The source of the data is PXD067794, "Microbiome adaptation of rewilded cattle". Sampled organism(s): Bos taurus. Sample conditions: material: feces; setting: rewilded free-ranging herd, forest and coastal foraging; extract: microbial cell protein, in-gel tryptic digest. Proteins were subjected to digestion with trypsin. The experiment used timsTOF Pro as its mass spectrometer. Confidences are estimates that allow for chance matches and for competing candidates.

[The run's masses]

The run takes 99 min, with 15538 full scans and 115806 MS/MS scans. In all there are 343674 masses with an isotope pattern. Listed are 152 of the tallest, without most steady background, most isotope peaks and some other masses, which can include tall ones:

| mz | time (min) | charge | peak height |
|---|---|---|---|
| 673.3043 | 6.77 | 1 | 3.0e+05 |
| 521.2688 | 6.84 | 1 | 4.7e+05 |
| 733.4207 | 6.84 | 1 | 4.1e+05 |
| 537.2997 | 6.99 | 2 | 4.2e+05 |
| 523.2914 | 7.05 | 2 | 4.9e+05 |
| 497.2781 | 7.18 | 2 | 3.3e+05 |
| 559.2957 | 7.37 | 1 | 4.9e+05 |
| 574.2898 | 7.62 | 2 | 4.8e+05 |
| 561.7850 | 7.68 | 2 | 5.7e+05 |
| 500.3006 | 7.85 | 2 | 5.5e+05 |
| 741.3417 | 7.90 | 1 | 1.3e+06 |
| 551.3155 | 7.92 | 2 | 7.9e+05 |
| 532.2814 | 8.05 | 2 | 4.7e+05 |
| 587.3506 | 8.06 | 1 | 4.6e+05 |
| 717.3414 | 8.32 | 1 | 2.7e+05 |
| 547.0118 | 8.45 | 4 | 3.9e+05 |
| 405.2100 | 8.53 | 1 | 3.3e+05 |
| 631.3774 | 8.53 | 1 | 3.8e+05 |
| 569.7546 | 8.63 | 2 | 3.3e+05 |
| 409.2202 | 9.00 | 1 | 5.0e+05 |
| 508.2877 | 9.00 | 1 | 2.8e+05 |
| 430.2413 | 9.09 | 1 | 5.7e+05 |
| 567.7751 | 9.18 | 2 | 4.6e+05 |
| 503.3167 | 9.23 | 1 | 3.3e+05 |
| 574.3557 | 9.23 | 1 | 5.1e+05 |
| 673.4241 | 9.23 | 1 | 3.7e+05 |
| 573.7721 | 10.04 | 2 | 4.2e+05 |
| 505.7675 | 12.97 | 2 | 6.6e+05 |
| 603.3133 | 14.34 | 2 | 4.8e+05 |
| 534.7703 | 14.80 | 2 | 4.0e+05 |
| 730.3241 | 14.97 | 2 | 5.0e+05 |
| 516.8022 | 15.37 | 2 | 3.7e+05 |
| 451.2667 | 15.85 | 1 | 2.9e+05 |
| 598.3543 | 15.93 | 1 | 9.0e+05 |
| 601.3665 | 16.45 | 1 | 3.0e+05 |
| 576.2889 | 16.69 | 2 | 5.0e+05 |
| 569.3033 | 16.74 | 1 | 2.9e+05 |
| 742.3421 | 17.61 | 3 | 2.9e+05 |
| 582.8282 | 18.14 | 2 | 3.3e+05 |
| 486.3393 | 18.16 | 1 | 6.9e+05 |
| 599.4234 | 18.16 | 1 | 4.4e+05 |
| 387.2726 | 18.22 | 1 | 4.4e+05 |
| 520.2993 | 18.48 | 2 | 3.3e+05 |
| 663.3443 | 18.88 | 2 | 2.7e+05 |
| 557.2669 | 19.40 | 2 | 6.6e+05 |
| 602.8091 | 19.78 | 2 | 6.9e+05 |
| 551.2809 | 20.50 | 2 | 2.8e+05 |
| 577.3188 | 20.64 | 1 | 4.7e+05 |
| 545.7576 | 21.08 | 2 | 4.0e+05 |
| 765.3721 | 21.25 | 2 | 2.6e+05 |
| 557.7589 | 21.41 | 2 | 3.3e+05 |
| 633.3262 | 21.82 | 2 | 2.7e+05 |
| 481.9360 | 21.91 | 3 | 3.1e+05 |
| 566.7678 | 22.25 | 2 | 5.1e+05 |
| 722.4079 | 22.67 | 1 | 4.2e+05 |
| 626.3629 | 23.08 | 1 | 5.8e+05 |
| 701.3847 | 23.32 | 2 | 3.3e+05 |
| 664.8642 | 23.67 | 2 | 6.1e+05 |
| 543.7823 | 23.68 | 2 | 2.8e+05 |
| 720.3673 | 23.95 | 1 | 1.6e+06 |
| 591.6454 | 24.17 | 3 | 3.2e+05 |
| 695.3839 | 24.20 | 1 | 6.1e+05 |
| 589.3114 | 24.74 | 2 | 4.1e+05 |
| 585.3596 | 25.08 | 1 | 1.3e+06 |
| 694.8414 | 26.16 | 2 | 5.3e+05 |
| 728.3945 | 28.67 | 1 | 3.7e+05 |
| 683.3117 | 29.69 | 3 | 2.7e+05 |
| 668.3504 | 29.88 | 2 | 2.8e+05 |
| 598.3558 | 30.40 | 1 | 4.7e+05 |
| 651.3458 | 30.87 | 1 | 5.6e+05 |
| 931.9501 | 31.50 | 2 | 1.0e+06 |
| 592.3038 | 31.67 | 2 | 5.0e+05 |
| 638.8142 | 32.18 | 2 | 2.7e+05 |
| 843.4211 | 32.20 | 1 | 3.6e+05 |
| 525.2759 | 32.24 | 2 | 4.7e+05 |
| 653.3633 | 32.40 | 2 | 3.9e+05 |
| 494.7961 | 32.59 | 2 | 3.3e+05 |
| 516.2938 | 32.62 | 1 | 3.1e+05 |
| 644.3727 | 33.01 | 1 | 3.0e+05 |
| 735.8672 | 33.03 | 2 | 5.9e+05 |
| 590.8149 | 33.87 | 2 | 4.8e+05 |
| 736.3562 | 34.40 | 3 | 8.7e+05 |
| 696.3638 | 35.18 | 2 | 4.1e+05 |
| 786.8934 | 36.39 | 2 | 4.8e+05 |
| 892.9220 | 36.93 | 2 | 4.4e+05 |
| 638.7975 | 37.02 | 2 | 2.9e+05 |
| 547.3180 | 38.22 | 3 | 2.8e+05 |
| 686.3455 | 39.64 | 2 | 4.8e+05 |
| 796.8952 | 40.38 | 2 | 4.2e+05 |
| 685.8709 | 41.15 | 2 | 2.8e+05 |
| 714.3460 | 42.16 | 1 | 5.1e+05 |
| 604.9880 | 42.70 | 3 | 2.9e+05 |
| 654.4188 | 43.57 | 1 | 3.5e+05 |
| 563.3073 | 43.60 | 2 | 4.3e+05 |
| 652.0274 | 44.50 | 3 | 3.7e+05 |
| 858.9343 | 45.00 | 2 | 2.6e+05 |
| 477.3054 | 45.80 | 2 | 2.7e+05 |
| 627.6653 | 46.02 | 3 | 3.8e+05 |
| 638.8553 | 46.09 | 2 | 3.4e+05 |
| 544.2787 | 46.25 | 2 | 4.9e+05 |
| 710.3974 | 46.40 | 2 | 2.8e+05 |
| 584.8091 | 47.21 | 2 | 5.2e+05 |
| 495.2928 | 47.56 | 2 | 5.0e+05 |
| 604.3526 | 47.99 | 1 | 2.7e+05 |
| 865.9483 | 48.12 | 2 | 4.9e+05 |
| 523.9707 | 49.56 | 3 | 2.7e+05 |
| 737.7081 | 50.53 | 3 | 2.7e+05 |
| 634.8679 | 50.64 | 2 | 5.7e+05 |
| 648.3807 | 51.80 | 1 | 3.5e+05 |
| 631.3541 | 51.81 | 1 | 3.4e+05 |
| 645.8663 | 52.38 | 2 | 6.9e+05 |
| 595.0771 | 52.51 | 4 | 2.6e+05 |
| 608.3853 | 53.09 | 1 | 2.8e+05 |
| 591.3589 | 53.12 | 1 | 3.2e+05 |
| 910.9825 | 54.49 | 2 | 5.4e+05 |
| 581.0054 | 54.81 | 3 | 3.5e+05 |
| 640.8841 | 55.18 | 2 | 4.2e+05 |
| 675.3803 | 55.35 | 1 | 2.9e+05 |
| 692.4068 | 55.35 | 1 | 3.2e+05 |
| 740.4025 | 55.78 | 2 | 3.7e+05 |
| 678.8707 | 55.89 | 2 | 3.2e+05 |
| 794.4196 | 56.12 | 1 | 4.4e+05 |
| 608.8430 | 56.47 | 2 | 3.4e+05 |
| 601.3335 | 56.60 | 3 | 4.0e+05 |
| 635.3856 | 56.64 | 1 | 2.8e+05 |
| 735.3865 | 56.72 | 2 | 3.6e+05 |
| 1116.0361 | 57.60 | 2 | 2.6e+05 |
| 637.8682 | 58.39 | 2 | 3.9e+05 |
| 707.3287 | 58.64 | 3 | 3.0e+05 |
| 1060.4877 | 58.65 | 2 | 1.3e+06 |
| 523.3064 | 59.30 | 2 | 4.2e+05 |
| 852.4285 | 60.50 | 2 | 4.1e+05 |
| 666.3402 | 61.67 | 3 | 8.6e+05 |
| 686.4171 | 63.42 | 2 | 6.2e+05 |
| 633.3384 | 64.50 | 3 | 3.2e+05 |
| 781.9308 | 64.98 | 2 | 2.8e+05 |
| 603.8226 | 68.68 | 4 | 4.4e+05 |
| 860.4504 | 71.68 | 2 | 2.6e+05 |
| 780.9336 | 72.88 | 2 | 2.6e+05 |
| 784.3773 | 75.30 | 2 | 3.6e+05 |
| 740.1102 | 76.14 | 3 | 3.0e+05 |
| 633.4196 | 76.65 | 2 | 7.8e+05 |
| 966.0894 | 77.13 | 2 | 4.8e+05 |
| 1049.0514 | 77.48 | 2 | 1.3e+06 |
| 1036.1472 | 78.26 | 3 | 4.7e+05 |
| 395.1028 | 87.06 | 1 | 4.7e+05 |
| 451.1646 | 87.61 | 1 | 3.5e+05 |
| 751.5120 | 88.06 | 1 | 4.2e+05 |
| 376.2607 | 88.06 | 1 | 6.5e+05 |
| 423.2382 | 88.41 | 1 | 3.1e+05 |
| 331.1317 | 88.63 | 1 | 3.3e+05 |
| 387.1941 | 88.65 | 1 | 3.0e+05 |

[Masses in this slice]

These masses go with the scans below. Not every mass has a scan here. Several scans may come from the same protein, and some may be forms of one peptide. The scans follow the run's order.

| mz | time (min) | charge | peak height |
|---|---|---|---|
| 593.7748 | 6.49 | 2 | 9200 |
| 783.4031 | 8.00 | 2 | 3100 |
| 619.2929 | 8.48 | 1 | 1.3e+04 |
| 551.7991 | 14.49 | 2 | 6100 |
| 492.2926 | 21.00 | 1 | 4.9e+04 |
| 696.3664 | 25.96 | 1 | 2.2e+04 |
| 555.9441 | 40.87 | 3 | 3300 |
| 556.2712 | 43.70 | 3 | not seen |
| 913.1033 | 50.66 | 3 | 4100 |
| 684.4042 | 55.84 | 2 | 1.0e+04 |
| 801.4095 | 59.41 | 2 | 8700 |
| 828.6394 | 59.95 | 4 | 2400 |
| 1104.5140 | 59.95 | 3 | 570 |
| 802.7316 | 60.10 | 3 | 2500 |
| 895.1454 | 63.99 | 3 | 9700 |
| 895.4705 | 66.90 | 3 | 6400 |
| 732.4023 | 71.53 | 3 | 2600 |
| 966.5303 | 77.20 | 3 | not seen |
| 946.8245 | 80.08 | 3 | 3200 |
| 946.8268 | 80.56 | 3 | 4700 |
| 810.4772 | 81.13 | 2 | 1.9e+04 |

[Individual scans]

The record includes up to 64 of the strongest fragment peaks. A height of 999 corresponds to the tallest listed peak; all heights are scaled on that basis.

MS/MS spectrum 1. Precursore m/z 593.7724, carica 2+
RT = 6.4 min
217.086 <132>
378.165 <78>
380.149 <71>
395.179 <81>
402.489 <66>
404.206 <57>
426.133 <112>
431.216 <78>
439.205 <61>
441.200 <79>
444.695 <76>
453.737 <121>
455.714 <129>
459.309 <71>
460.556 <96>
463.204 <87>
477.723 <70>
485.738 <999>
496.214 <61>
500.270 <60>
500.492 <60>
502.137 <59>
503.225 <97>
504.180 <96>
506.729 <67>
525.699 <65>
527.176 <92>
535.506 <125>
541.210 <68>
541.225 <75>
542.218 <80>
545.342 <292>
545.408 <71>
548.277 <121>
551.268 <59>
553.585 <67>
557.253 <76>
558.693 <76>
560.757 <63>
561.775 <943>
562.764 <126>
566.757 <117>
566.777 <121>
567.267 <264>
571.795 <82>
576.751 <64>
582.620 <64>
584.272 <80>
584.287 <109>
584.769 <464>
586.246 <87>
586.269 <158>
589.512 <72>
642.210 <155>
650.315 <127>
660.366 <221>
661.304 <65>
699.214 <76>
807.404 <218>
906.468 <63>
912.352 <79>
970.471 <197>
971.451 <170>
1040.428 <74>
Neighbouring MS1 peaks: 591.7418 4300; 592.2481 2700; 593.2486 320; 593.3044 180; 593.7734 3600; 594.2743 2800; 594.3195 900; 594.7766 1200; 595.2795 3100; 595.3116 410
Assigned peaks:
485.74,y8^2+
561.78,parent-64^2+
584.77,parent-18^2+
545.34,y5
660.37,y6
807.40,y7
970.47,y8
642.21,b5
453.74,y8-64^2+
426.13,int(YM[Oxidation]D)
527.18,b4
912.35,b8
1040.43,b9
380.15,b3
906.47,y8-64
404.21,y7^2+
Peptide: SEYM[Oxidation]DGNVKK
Estimated probability: 99%
Could also be: none found
Source protein: Aminopeptidase N (ANPEP, P79098)

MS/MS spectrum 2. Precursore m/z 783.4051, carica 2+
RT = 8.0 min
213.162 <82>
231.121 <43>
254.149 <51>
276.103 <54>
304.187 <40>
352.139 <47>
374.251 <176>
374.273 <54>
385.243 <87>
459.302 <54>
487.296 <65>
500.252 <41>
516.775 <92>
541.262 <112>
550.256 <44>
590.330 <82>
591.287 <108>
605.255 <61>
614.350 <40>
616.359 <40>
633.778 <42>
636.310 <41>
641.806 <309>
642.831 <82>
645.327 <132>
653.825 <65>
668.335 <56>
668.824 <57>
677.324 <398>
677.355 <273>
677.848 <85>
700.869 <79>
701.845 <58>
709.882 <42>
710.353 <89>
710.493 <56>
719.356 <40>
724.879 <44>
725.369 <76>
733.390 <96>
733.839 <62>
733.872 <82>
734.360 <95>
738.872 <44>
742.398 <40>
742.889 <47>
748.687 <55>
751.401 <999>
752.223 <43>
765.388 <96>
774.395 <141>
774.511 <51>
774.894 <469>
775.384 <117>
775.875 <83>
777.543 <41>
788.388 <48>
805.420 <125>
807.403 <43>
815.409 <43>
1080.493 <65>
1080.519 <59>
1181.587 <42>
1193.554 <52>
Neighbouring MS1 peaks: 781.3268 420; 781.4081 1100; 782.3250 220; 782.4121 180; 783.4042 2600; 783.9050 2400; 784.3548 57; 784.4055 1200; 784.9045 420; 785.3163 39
Assigned peaks:
751.40,parent-64^2+
774.89,parent-17^2+
677.32,y12^2+
641.81,y11^2+
677.36,y6
374.25,y3
774.40,parent-18^2+
645.33,y12-64^2+
805.42,y7
591.29,y10^2+
710.35,b13^2+
385.24,b4
213.16,b2
590.33,y5
733.87,y13^2+
1080.52,y9
701.85,b13-17^2+
668.82,y12-17^2+
276.10,int(QM[Oxidation])
788.39,y7-17
614.35,b6
Peptide: VLATTQM[Oxidation]QSTDARK
Estimated probability: 99%
Could also be: none found
Source protein: Aminopeptidase N (ANPEP, P79098)

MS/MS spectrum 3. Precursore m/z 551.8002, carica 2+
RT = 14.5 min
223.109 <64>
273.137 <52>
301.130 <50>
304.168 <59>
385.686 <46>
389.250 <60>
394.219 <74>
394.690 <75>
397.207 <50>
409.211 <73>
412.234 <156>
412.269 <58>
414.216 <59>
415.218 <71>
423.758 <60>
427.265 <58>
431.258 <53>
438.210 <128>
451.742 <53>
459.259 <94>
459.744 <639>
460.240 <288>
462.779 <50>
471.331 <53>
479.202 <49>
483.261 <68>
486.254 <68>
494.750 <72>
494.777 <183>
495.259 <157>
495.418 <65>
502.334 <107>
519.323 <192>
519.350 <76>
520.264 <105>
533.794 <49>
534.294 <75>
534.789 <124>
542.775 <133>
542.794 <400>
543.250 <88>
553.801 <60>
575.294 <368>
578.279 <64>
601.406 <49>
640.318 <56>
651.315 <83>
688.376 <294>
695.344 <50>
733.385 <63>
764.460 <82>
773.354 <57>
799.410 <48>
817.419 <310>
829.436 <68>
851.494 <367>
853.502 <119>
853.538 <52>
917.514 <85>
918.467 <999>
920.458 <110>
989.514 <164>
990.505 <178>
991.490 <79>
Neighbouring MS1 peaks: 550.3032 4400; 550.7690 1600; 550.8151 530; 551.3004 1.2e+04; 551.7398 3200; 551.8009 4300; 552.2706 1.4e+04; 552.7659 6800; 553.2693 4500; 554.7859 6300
Assigned peaks:
918.47,y7
459.74,y7^2+
542.79,parent-18^2+
575.29,y4
817.42,y6
688.38,y5
989.51,y8
495.26,y8^2+
412.23,y3
394.22,y3-18
409.21,y6^2+
415.22,b4
486.25,y8-18^2+
414.22,int(LYH)
273.14,int(YH-28)
397.21,b4-18
301.13,int(YH)
799.41,y6-18
Peptide: LATELYHQK
Estimated probability: 99%
Could also be: none found
Source protein: Glutamine--fructose-6-phosphate aminotransferase [isomerizing] 1 (GFPT1, A0AAA9STY1)

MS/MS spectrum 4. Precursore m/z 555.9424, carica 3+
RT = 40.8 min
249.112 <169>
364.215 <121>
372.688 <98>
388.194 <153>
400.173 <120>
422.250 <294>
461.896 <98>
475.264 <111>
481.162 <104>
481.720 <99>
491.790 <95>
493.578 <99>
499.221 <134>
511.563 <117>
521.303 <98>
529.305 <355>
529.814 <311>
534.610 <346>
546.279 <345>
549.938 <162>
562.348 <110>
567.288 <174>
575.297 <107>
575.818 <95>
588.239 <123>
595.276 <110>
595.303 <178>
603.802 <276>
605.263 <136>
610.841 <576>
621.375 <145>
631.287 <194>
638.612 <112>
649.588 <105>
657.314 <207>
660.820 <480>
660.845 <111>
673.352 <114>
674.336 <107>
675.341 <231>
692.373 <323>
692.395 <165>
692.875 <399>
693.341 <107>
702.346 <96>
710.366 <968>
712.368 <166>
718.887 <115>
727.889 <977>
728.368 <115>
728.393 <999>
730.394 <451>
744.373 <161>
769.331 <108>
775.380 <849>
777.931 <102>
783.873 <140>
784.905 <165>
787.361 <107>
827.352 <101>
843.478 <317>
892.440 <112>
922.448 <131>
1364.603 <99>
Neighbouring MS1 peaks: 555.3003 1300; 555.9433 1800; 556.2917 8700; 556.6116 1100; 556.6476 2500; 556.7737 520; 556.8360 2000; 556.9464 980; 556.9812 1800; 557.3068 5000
Assigned peaks:
710.37,y12^2+
775.38,y6
660.82,y11^2+
534.61,parent-64^3+
546.28,y4
603.80,y10^2+
657.31,y5-17
631.29,b6
567.29,b6-64
549.94,parent-18^3+
744.37,b7
388.19,y6^2+
783.87,y13^2+
922.45,y7
575.30,y9^2+
674.34,y5
Peptide: VM[Oxidation]VNGNLFTQYAHR
Estimated probability: 99%
Could also be: none found
Source protein: Galectin-9 (LGALS9, Q3MHZ8)

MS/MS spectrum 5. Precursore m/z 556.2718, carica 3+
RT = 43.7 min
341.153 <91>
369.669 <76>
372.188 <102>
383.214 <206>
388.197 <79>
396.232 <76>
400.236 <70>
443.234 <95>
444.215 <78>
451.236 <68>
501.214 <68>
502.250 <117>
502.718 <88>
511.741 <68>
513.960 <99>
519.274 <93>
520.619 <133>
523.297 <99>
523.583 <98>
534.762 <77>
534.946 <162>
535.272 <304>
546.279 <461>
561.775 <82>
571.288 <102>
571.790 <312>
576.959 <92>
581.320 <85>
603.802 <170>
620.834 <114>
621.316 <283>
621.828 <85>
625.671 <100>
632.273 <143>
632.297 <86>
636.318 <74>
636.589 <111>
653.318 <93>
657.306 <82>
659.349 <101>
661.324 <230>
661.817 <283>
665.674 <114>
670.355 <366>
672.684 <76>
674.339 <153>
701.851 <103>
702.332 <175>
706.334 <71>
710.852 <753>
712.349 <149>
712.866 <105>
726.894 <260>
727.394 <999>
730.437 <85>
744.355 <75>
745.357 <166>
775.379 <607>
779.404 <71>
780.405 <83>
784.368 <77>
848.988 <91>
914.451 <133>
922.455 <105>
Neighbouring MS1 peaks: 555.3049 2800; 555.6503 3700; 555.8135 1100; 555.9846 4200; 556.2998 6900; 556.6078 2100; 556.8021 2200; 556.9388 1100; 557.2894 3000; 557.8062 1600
Against scan 4, the neutral mass is about 0.99 Da heavier. Shared peaks include scan 4's y4, y5, y6, y6^2+, y7 and y10^2+. Shifted by that mass, divided by the ion's charge: that scan's b6 to 632.27, b7 to 745.36, y11^2+ to 661.32, y12^2+ to 710.85, y13^2+ to 784.37.
Assigned peaks:
710.85,y12^2+
775.38,y6
546.28,y4
661.32,y11^2+
383.21,y3
603.80,y10^2+
745.36,b7
674.34,y5
632.27,b6
922.46,y7
701.85,y12-18^2+
657.31,y5-17
388.20,y6^2+
784.37,y13^2+
Peptide: VM[Oxidation]VN[Deamidated]GNLFTQYAHR
Estimated probability: 95%
Could also be: none found
Source protein: Galectin-9 (LGALS9, Q3MHZ8)

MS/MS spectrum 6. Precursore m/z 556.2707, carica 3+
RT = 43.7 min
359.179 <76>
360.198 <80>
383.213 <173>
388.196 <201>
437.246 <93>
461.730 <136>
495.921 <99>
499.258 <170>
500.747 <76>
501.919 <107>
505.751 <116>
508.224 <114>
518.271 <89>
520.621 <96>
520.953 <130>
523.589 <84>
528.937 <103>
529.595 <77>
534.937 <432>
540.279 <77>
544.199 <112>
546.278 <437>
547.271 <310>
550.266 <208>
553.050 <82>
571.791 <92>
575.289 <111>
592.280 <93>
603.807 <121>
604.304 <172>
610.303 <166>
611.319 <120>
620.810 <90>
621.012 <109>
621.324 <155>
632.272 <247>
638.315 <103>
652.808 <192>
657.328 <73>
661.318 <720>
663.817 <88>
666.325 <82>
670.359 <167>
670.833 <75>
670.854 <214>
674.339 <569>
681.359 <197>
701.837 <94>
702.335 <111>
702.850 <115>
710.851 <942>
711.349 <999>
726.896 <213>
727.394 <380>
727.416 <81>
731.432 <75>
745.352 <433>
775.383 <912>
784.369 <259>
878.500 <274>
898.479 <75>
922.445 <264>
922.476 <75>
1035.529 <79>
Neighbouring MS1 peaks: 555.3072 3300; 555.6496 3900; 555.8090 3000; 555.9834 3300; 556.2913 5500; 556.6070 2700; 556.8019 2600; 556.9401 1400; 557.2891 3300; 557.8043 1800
Same precursor as scan 5 and at about the same time. The peaks in common include scan 5's y5, y6, y6^2+, y7, y10^2+, y11^2+, y12^2+ and y13^2+.
Assigned peaks:
711.35,y12^2+ 13C
710.85,y12^2+
775.38,y6
661.32,y11^2+
674.34,y5
546.28,y4
745.35,b7
534.94,parent-64^3+
922.45,y7
784.37,y13^2+
632.27,b6
550.27,parent-18^3+
388.20,y6^2+
681.36,b7-64
652.81,y11-17^2+
383.21,y3
604.30,y10^2+ 13C
461.73,y7^2+
603.81,y10^2+
575.29,y9^2+
702.34,y12-17^2+
701.84,y12-18^2+
518.27,y8^2+
1035.53,y8
Peptide: VM[Oxidation]VN[Deamidated]GNLFTQYAHR
Estimated probability: 95%
Could also be: none found
Source protein: Galectin-9 (LGALS9, Q3MHZ8)

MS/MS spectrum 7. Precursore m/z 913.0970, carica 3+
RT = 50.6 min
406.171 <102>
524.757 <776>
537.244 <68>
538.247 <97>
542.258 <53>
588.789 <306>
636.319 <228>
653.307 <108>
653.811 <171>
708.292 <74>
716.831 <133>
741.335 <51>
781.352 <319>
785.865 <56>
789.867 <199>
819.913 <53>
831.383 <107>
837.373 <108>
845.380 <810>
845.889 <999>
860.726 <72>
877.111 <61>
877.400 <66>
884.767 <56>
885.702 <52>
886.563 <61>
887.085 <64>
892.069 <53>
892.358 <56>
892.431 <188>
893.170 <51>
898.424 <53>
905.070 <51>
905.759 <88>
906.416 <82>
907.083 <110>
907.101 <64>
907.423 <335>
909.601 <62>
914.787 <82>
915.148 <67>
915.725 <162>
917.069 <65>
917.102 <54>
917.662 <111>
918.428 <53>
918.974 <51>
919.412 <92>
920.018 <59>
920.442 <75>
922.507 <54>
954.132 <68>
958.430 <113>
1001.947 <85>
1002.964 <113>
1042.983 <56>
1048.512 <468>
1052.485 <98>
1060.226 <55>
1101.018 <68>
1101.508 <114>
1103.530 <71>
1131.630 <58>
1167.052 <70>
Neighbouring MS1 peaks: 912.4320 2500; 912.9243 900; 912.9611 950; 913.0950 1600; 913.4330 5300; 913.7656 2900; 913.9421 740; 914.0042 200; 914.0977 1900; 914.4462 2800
Assigned peaks:
845.89,b14^2+ 13C
845.38,b14^2+
524.76,y9^2+
1048.51,y9
907.42,parent-17^3+
781.35,b13^2+
588.79,y10^2+
636.32,y5
653.81,y11^2+ 13C
716.83,b12^2+
958.43,b16^2+
907.08,parent-18^3+
653.31,y11^2+
406.17,b4
1001.95,b17^2+
537.24,y4
1101.02,b19^2+
Peptide: GNFSSFM[Oxidation]QKEIFEQPESVVNTM[Oxidation]R
Estimated probability: 90%
Could also be: none found
Source protein: Glutamine--fructose-6-phosphate aminotransferase [isomerizing] 1 (GFPT1, A0AAA9STY1)

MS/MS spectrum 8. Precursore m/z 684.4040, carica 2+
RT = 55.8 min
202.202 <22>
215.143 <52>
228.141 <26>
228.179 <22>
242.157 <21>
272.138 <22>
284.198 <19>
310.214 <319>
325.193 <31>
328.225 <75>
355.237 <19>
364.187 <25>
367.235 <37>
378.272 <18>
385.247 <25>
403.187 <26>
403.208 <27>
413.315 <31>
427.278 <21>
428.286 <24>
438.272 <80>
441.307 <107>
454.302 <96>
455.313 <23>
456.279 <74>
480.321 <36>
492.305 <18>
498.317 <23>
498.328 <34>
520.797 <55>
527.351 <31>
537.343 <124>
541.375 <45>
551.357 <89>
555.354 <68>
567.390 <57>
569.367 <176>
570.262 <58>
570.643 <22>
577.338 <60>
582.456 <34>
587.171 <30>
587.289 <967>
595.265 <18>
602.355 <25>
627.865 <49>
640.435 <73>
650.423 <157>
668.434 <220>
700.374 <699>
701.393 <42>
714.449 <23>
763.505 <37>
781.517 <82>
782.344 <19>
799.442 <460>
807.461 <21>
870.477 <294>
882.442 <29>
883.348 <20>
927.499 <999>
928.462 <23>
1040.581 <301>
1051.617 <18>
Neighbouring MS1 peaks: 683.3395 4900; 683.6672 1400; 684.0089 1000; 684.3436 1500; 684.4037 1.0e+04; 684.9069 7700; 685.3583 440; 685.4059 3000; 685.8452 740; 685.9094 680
Assigned peaks:
927.50,y10
587.29,y6
700.37,y7
799.44,y8
310.21,b3-18
1040.58,y11
870.48,y9
668.43,b7
569.37,b6
650.42,b7-18
441.31,b4
551.36,b6-18
781.52,b8
328.23,b3
640.44,a7
577.34,y12^2+
570.26,y6-17
520.80,y11^2+
627.87,y13^2+
541.38,a6
763.51,b8-18
480.32,b5-18
498.33,b5
413.32,a4
403.21,y4
385.25,int(TIIG)
272.14,y2-17
284.20,int(IIG)
Peptide: ITIIGAVLPSGGNR
Estimated probability: 99%
Could also be: none found
Source protein: Galectin-9 (LGALS9, Q3MHZ8)

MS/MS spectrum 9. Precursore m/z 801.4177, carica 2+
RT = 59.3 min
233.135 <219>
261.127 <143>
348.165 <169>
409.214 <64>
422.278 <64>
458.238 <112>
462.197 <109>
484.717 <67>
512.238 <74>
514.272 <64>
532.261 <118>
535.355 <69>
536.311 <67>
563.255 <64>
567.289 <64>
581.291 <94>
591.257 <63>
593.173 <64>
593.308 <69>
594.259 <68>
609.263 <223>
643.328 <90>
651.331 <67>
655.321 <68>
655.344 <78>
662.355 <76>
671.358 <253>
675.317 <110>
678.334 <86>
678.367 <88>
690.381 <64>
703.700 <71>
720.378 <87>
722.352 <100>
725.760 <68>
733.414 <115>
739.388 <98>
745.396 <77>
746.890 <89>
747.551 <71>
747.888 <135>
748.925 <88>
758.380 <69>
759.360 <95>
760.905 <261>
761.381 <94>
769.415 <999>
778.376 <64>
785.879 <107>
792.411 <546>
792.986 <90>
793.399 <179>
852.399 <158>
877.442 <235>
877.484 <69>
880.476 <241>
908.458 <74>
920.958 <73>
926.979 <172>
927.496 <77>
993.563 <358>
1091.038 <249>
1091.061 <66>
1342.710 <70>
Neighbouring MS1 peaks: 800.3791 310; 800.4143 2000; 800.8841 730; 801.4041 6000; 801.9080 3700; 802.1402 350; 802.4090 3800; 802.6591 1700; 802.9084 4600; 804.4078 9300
Assigned peaks:
769.42,parent-64^2+
792.41,parent-18^2+
993.56,y8
671.36,y11^2+
880.48,y7
609.26,b5
233.14,a2
348.17,b3
261.13,b2
462.20,b4
722.35,b6
662.36,y11-18^2+
535.36,y4
422.28,y3
591.26,b5-18
Peptide: M[Oxidation]LSNFLTEDLFKK
Estimated probability: 99%
Could also be: none found
Source protein: Aminopeptidase N (ANPEP, P79098)

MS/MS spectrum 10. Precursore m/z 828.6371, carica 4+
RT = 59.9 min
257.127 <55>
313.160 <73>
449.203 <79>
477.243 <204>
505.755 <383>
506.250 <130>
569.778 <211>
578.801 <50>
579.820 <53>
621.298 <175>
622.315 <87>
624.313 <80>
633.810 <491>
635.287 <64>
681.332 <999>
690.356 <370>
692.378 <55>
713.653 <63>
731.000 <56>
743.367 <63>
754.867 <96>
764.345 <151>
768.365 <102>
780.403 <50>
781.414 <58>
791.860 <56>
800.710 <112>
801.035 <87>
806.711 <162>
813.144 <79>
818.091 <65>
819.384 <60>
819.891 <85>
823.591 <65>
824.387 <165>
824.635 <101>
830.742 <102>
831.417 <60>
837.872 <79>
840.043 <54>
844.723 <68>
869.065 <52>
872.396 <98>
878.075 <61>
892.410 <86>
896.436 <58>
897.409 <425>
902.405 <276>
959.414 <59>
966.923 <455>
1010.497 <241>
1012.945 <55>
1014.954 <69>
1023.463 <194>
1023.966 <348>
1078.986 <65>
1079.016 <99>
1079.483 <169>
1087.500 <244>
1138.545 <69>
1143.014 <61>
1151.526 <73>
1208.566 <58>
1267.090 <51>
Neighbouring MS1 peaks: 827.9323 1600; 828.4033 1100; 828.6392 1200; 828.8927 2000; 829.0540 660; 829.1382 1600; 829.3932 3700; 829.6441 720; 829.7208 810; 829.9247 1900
Assigned peaks:
681.33,y7
633.81,b10^2+
966.92,y17^2+
897.41,b7
505.76,b8^2+
690.36,b11^2+
1023.97,y18^2+ 13C
902.41,y16^2+
1087.50,y19^2+
1010.50,b8
569.78,b9^2+
477.24,y5
1023.46,y18^2+
621.30,b5
824.39,parent-17^4+
764.35,y14^2+
768.37,b6
824.64,parent-17^4+ 13C
754.87,b12^2+
819.89,b13^2+ 13C
624.31,y6
837.87,y15^2+
449.20,b7^2+
1151.53,y20^2+
1014.95,y18-17^2+
1138.55,b9
844.72,b20^3+
1078.99,y19-17^2+
1143.01,y20-17^2+
819.38,b13^2+
257.13,int(QQ)
780.40,y8
Peptide: RFSTEFELQQLEEFKENNM[Oxidation]DVGFGSGTR
Estimated probability: 99%
Could also be: none found
Source protein: Aminopeptidase N (ANPEP, P79098)

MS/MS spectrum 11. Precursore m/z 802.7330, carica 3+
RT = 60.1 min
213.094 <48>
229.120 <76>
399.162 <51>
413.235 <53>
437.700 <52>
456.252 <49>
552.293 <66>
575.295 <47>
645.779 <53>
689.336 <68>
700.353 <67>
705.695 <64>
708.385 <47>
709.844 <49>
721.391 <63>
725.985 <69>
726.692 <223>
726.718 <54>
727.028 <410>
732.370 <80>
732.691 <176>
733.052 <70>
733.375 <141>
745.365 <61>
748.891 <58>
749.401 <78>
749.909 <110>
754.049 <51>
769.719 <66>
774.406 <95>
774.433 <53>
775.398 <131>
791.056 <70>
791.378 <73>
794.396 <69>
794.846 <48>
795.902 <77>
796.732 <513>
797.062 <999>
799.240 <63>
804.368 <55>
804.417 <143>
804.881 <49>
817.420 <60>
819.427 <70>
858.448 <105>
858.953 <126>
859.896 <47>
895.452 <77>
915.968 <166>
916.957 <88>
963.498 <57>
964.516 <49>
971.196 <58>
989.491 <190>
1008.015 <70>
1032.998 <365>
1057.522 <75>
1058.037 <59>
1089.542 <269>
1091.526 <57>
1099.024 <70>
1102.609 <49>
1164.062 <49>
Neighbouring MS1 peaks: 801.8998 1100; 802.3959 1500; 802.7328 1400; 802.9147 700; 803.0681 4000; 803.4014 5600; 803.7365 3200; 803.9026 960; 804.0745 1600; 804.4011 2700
Relative to scan 3, the neutral mass is about 1303.59 Da heavier. The peaks in common include scan 3's y4, y6 and y8.
Assigned peaks:
797.06,parent-17^3+
796.73,parent-18^3+
727.03,y18^3+ 13C
1033.00,y17^2+
1089.54,y18^2+
726.69,y18^3+
989.49,y8
915.97,y15^2+
858.95,y14^2+ 13C
858.45,y14^2+
229.12,b2
1057.52,b18-18^2+
700.35,b12-18^2+
817.42,y6
1102.61,y9
859.90,b15^2+
575.30,y4
Peptide: EVLSM[Oxidation]DDEIQKLATELYHQK
Estimated probability: 90%
Could also be: none found
Source protein: Glutamine--fructose-6-phosphate aminotransferase [isomerizing] 1 (GFPT1, A0AAA9STY1)

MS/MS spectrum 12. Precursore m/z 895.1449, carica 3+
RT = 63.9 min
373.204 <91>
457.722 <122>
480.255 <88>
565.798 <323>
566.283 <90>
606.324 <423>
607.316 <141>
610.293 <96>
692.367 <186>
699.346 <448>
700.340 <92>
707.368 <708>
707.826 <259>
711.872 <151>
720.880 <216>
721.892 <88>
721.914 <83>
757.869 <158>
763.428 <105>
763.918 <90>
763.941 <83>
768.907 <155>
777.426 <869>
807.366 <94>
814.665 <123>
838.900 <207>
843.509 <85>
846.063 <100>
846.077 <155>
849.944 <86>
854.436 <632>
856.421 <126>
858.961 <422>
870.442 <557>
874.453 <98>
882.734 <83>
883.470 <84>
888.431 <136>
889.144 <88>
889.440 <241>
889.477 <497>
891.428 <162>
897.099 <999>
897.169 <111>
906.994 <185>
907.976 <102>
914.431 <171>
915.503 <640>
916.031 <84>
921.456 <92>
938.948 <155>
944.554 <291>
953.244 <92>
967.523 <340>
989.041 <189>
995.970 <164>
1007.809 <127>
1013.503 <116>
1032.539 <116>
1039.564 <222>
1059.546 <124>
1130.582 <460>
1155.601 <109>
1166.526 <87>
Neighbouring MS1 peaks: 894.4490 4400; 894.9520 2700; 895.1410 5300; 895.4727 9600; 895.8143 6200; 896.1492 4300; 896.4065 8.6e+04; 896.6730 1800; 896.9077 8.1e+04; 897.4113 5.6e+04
Assigned peaks:
777.43,b14^2+
707.37,y7
915.50,b16^2+
854.44,y8
870.44,y16^2+
889.48,parent-17^3+
1130.58,y10
699.35,y13-17^2+
606.32,y6
858.96,b15^2+
967.52,y9
565.80,y10^2+
944.55,b8
1039.56,b18^2+
720.88,b13^2+
989.04,b17^2+
692.37,b12^2+
906.99,b16-17^2+
768.91,b14-17^2+
711.87,b13-18^2+
1059.55,b19-17^2+
610.29,int(PNNNGL)
889.14,parent-18^3+
849.94,b15-18^2+
843.51,b7
Peptide: VTLRPYLTPNNNGLYIFTGSSTVR
Estimated probability: 90%
Could also be: none found
Source protein: Aminopeptidase N (ANPEP, P79098)

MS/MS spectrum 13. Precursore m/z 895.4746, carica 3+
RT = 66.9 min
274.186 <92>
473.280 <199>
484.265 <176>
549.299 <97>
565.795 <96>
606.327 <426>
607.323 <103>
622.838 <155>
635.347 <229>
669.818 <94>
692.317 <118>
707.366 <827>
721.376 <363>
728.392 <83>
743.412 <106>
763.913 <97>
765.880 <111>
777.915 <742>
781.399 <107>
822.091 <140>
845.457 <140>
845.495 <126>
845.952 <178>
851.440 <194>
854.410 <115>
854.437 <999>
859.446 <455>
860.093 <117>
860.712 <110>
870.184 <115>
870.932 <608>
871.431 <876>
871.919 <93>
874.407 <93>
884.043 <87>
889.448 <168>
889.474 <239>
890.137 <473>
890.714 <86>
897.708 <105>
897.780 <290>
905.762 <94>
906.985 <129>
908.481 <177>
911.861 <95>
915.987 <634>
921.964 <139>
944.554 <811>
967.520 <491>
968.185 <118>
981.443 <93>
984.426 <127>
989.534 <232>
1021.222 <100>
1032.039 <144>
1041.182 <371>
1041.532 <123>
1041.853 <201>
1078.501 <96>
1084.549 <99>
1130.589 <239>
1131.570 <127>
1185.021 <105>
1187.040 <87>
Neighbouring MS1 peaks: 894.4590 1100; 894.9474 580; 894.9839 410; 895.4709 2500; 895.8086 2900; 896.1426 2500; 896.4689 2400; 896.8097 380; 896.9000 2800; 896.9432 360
Against scan 12, this peptide measures about 0.99 Da heavier. The peaks in common include scan 12's b8, y6, y7, y8, y9, y10 and y10^2+. Shifted by that mass, divided by the ion's charge: scan 12's b13^2+ to 721.38, b14^2+ to 777.92, b15^2+ to 859.45, b16^2+ to 915.99, b17^2+ to 989.53.
Assigned peaks:
854.44,y8
871.43,y16^2+ 13C
707.37,y7
944.55,b8
777.92,b14^2+
915.99,b16^2+
870.93,y16^2+
967.52,y9
859.45,b15^2+
606.33,y6
721.38,b13^2+
889.47,parent-18^3+
1130.59,y10
989.53,b17^2+
635.35,b11^2+
484.27,y9^2+
906.99,b16-18^2+
549.30,y5
565.80,y10^2+
274.19,y2
Peptide: VTLRPYLTPNNN[Deamidated]GLYIFTGSSTVR
Estimated probability: 80%
Could also be: none found
Source protein: Aminopeptidase N (ANPEP, P79098), if the peptide is right

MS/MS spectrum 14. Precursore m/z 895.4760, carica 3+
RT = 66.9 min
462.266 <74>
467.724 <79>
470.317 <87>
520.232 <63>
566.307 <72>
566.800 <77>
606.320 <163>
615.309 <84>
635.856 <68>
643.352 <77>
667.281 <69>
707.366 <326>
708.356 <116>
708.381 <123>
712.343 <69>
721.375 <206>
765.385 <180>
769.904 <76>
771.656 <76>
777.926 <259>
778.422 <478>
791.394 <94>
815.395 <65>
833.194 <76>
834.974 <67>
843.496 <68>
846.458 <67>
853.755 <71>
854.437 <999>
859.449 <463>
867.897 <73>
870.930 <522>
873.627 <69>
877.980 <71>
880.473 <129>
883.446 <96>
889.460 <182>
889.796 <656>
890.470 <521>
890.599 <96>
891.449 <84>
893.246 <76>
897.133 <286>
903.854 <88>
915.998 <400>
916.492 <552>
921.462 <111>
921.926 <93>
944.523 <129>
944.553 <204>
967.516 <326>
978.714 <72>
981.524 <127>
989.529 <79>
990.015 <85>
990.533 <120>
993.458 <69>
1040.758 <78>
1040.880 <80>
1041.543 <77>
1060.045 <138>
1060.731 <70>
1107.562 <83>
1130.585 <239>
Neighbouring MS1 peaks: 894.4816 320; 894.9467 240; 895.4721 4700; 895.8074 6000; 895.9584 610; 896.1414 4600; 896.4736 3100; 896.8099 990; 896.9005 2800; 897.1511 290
Relative to scan 12, this peptide measures about 0.99 Da heavier. The peaks in common include scan 12's b7, b8, y6, y7, y8, y9 and y10. Moved by the same mass, divided by the ion's charge: scan 12's b13^2+ to 721.38, b14^2+ to 777.93, b15^2+ to 859.45, b16^2+ to 916.00, b17^2+ to 989.53.
Assigned peaks:
854.44,y8
889.80,parent-17^3+
916.49,b16^2+ 13C
870.93,y16^2+
778.42,b14^2+ 13C
859.45,b15^2+
916.00,b16^2+
707.37,y7
967.52,y9
777.93,b14^2+
1130.59,y10
721.38,b13^2+
944.55,b8
889.46,parent-18^3+
765.39,y14^2+
606.32,y6
1060.05,b19-17^2+
708.36,y13^2+
921.46,y17^2+
470.32,b4
989.53,b17^2+
462.27,y4
843.50,b7
Peptide: VTLRPYLTPNNN[Deamidated]GLYIFTGSSTVR
Estimated probability: 75%
Could also be: VTLRPYLTPNN[Deamidated]NGLYIFTGSSTVR, probability 15%; VTLRPYLTPN[Deamidated]NNGLYIFTGSSTVR, probability 5%
Source protein: Aminopeptidase N (ANPEP, P79098)

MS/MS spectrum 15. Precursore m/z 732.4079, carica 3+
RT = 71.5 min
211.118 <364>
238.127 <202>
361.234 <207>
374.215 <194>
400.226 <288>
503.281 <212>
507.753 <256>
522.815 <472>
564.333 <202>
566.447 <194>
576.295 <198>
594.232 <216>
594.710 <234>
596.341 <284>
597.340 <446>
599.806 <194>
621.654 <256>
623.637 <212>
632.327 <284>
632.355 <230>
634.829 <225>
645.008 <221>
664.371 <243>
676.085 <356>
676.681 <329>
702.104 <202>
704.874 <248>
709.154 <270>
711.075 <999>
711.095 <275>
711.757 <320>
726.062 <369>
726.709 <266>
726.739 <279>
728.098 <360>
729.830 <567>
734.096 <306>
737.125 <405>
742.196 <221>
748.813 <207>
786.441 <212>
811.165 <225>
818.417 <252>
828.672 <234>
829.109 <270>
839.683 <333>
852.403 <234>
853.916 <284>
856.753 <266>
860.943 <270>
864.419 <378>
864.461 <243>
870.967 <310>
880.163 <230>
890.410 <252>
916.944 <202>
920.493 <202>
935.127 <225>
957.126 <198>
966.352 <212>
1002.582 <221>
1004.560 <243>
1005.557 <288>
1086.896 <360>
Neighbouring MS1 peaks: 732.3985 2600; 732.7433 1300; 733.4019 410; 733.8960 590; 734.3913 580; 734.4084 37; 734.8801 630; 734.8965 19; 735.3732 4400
Assigned peaks: nothing assigned
Peptide: unassigned

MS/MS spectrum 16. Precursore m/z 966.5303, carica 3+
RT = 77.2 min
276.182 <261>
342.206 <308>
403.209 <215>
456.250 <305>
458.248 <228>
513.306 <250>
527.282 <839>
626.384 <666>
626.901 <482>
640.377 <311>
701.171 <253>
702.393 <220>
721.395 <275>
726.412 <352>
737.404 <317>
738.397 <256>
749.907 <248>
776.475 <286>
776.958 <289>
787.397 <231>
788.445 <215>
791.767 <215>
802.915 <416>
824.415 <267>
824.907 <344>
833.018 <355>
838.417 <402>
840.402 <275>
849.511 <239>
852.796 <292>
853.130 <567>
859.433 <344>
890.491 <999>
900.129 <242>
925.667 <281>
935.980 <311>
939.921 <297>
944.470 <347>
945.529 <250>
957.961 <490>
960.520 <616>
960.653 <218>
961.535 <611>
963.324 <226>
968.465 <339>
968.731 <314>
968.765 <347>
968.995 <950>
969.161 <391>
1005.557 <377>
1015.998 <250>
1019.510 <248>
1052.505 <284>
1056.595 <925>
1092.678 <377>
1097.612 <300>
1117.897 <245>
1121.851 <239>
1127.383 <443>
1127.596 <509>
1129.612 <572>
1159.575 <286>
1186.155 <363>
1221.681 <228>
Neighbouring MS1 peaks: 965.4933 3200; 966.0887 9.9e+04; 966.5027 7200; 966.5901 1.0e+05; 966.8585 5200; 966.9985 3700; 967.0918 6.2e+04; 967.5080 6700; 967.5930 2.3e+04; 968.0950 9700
Assigned peaks:
890.49,y24^3+
527.28,b5
626.38,y11^2+
960.52,parent-18^3+
1129.61,y20^2+
853.13,y23^3+ 13C
1005.56,y18^2+
1186.16,y21^2+
833.02,y15^2+
640.38,b6
342.21,b3
456.25,b4
1097.61,y20-64^2+
852.80,y23^3+
776.48,y14^2+
513.31,y4-18
787.40,b7
1221.68,y22^2+
702.39,y6
Peptide: VELNALM[Oxidation]TDETISNVPILILGNKIDR
Estimated probability: 90%
Could also be: none found
Source protein: Small COPII coat GTPase SAR1A (SAR1A, Q3T0D7)

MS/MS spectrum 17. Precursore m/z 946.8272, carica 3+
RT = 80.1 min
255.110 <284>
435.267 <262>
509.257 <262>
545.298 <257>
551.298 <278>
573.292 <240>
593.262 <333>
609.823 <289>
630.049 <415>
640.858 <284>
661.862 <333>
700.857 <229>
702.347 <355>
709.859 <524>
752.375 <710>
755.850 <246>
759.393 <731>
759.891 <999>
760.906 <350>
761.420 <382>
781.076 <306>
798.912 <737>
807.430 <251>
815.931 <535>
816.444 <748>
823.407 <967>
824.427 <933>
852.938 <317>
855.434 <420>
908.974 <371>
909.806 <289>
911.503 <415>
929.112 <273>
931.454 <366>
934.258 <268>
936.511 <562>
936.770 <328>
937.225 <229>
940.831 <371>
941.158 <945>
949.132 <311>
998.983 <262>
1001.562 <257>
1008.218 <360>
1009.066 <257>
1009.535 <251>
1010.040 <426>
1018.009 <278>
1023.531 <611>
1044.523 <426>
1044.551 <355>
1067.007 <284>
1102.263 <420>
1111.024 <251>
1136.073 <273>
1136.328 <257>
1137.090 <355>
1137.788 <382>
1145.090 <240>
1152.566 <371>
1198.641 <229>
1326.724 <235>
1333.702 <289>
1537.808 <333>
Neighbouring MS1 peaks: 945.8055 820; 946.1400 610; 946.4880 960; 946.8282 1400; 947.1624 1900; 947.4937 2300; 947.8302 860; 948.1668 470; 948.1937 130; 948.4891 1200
Assigned peaks:
759.89,b15^2+ 13C
823.41,y6
941.16,parent-17^3+
759.39,b15^2+
752.38,y5
1023.53,y8
936.51,y7
815.93,b16^2+
709.86,b14^2+
940.83,parent-18^3+
1136.07,b22-18^2+
435.27,y3
807.43,b16-17^2+
1145.09,b22^2+
700.86,b14-18^2+
1198.64,y22^2+
Peptide: KQDATSTITSIASNVIGQSLAW[Oxidation]DFIR
Estimated probability: 40%
Could also be: none found
Source protein: Aminopeptidase N (ANPEP, P79098), if the peptide is right

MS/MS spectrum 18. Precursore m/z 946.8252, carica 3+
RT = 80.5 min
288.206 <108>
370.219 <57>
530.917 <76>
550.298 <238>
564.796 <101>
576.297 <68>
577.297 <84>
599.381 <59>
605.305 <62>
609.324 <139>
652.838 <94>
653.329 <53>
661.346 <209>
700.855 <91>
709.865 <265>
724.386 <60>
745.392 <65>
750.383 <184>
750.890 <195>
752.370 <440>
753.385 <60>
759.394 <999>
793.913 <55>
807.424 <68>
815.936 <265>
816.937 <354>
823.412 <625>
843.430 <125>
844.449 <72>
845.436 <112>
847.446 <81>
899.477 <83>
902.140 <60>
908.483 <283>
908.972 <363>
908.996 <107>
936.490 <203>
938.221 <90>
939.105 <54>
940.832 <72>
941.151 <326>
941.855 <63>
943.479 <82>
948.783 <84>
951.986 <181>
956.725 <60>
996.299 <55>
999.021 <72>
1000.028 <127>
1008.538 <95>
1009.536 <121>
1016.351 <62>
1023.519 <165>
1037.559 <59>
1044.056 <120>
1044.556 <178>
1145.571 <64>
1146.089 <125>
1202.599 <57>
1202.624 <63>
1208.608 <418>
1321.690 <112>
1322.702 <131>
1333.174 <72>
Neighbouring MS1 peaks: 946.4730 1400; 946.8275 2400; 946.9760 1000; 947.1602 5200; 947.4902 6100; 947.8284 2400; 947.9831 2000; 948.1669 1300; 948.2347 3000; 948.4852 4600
Assigned peaks:
759.39,b15^2+
823.41,y6
752.37,y5
1208.61,y10
941.15,parent-17^3+
908.48,b18^2+
709.87,b14^2+
815.94,b16^2+
550.30,y4
661.35,y11^2+
936.49,y7
750.89,b15-17^2+
750.38,b15-18^2+
951.99,b19^2+
1044.56,b21^2+ 13C
1023.52,y8
609.32,b12^2+
1322.70,y11 13C
1000.03,b20-17^2+
1044.06,b21^2+
845.44,b8
1321.69,y11
288.21,y2
564.80,b11-18^2+
1008.54,b20^2+
652.84,b13^2+
700.86,b14-18^2+
899.48,b18-18^2+
943.48,b19-17^2+
844.45,b17^2+
940.83,parent-18^3+
576.30,y9^2+
807.42,b16-17^2+
1202.60,b23^2+
Peptide: KQDATSTITSIASNVIGQSLAW[Oxidation]DFIR
Estimated probability: 90%
Could also be: none found
Source protein: Aminopeptidase N (ANPEP, P79098)

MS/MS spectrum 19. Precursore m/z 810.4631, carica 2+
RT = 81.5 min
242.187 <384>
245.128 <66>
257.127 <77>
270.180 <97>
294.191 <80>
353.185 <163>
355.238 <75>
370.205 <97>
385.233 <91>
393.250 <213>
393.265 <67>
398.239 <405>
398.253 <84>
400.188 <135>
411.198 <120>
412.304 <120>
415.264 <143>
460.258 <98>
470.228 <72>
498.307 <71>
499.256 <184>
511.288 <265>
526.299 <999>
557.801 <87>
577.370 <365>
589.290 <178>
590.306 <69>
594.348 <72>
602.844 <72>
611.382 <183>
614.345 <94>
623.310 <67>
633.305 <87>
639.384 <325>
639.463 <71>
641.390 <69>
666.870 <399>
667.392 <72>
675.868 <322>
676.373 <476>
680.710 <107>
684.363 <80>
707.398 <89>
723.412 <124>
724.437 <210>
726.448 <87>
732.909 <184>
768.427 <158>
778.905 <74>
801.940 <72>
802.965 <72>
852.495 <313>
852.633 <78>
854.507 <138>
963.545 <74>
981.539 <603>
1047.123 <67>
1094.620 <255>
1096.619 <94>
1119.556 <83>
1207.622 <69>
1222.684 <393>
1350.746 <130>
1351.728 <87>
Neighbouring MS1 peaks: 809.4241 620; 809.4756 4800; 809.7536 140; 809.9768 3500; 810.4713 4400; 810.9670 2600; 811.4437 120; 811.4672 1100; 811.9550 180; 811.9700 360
Assigned peaks:
526.30,b4
981.54,y9
676.37,y12^2+ 13C
398.24,b3
666.87,y12-18^2+
1222.68,y11
242.19,a2
577.37,y5
639.38,b5
675.87,y12^2+
852.50,y8
1094.62,y10
393.25,y3
724.44,y6
768.43,b6
1350.75,y12
723.41,y13-18^2+
270.18,b2
602.84,y11-18^2+
801.94,parent-17^2+
Peptide: [Carbamidomethyl]-VIQQLEGAFALVFK
Estimated probability: 75%
Could also be: none found
Source protein: Glutamine--fructose-6-phosphate aminotransferase [isomerizing] 1 (GFPT1, A0AAA9STY1), if the peptide is right

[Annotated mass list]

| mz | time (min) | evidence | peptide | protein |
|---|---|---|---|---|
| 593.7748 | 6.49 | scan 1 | SEYM[Oxidation]DGNVKK | ANPEP |
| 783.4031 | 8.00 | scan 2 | VLATTQM[Oxidation]QSTDARK | ANPEP |
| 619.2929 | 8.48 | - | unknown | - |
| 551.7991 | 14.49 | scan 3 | LATELYHQK | GFPT1 |
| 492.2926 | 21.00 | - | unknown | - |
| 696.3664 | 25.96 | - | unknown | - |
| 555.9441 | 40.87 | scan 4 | VM[Oxidation]VNGNLFTQYAHR | LGALS9 |
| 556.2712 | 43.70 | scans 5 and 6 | VM[Oxidation]VN[Deamidated]GNLFTQYAHR | LGALS9 |
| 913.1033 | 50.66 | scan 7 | GNFSSFM[Oxidation]QKEIFEQPESVVNTM[Oxidation]R | GFPT1 |
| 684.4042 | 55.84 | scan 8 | ITIIGAVLPSGGNR | LGALS9 |
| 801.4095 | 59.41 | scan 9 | M[Oxidation]LSNFLTEDLFKK | ANPEP |
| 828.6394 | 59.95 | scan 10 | RFSTEFELQQLEEFKENNM[Oxidation]DVGFGSGTR | ANPEP |
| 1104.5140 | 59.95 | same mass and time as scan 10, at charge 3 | RFSTEFELQQLEEFKENNM[Oxidation]DVGFGSGTR | ANPEP |
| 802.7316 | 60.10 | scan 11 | EVLSM[Oxidation]DDEIQKLATELYHQK | GFPT1 |
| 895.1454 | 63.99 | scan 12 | VTLRPYLTPNNNGLYIFTGSSTVR | ANPEP |
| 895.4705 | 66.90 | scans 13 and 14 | VTLRPYLTPNNN[Deamidated]GLYIFTGSSTVR (uncertain) | ANPEP, if the peptide is right |
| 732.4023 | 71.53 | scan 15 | unknown | - |
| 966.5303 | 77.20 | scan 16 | VELNALM[Oxidation]TDETISNVPILILGNKIDR | SAR1A |
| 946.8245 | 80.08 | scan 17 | KQDATSTITSIASNVIGQSLAW[Oxidation]DFIR (only a guess) | ANPEP, if the peptide is right |
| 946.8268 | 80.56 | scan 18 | KQDATSTITSIASNVIGQSLAW[Oxidation]DFIR | ANPEP |
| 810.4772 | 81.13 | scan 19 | [Carbamidomethyl]-VIQQLEGAFALVFK (uncertain) | GFPT1, if the peptide is right |

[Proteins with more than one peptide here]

- Scans 1, 2, 9, 10, 12, 14 and 18: 6 peptides of Aminopeptidase N (ANPEP, P79098). These scans cover residues 84-107, 193-216, 483-495, 855-880 and 907-934 of its 965 residues. Scans 13 and 17 may belong here too.
- Scans 3, 7 and 11: 3 peptides of Glutamine--fructose-6-phosphate aminotransferase [isomerizing] 1 (GFPT1, A0AAA9STY1). These scans cover residues 337-359 and 537-556 of its 699 residues. Scan 19 may belong here too.
- Scans 4, 5, 6 and 8: 2 peptides of Galectin-9 (LGALS9, Q3MHZ8). These scans cover residues 31-44 and 112-125 of its 355 residues.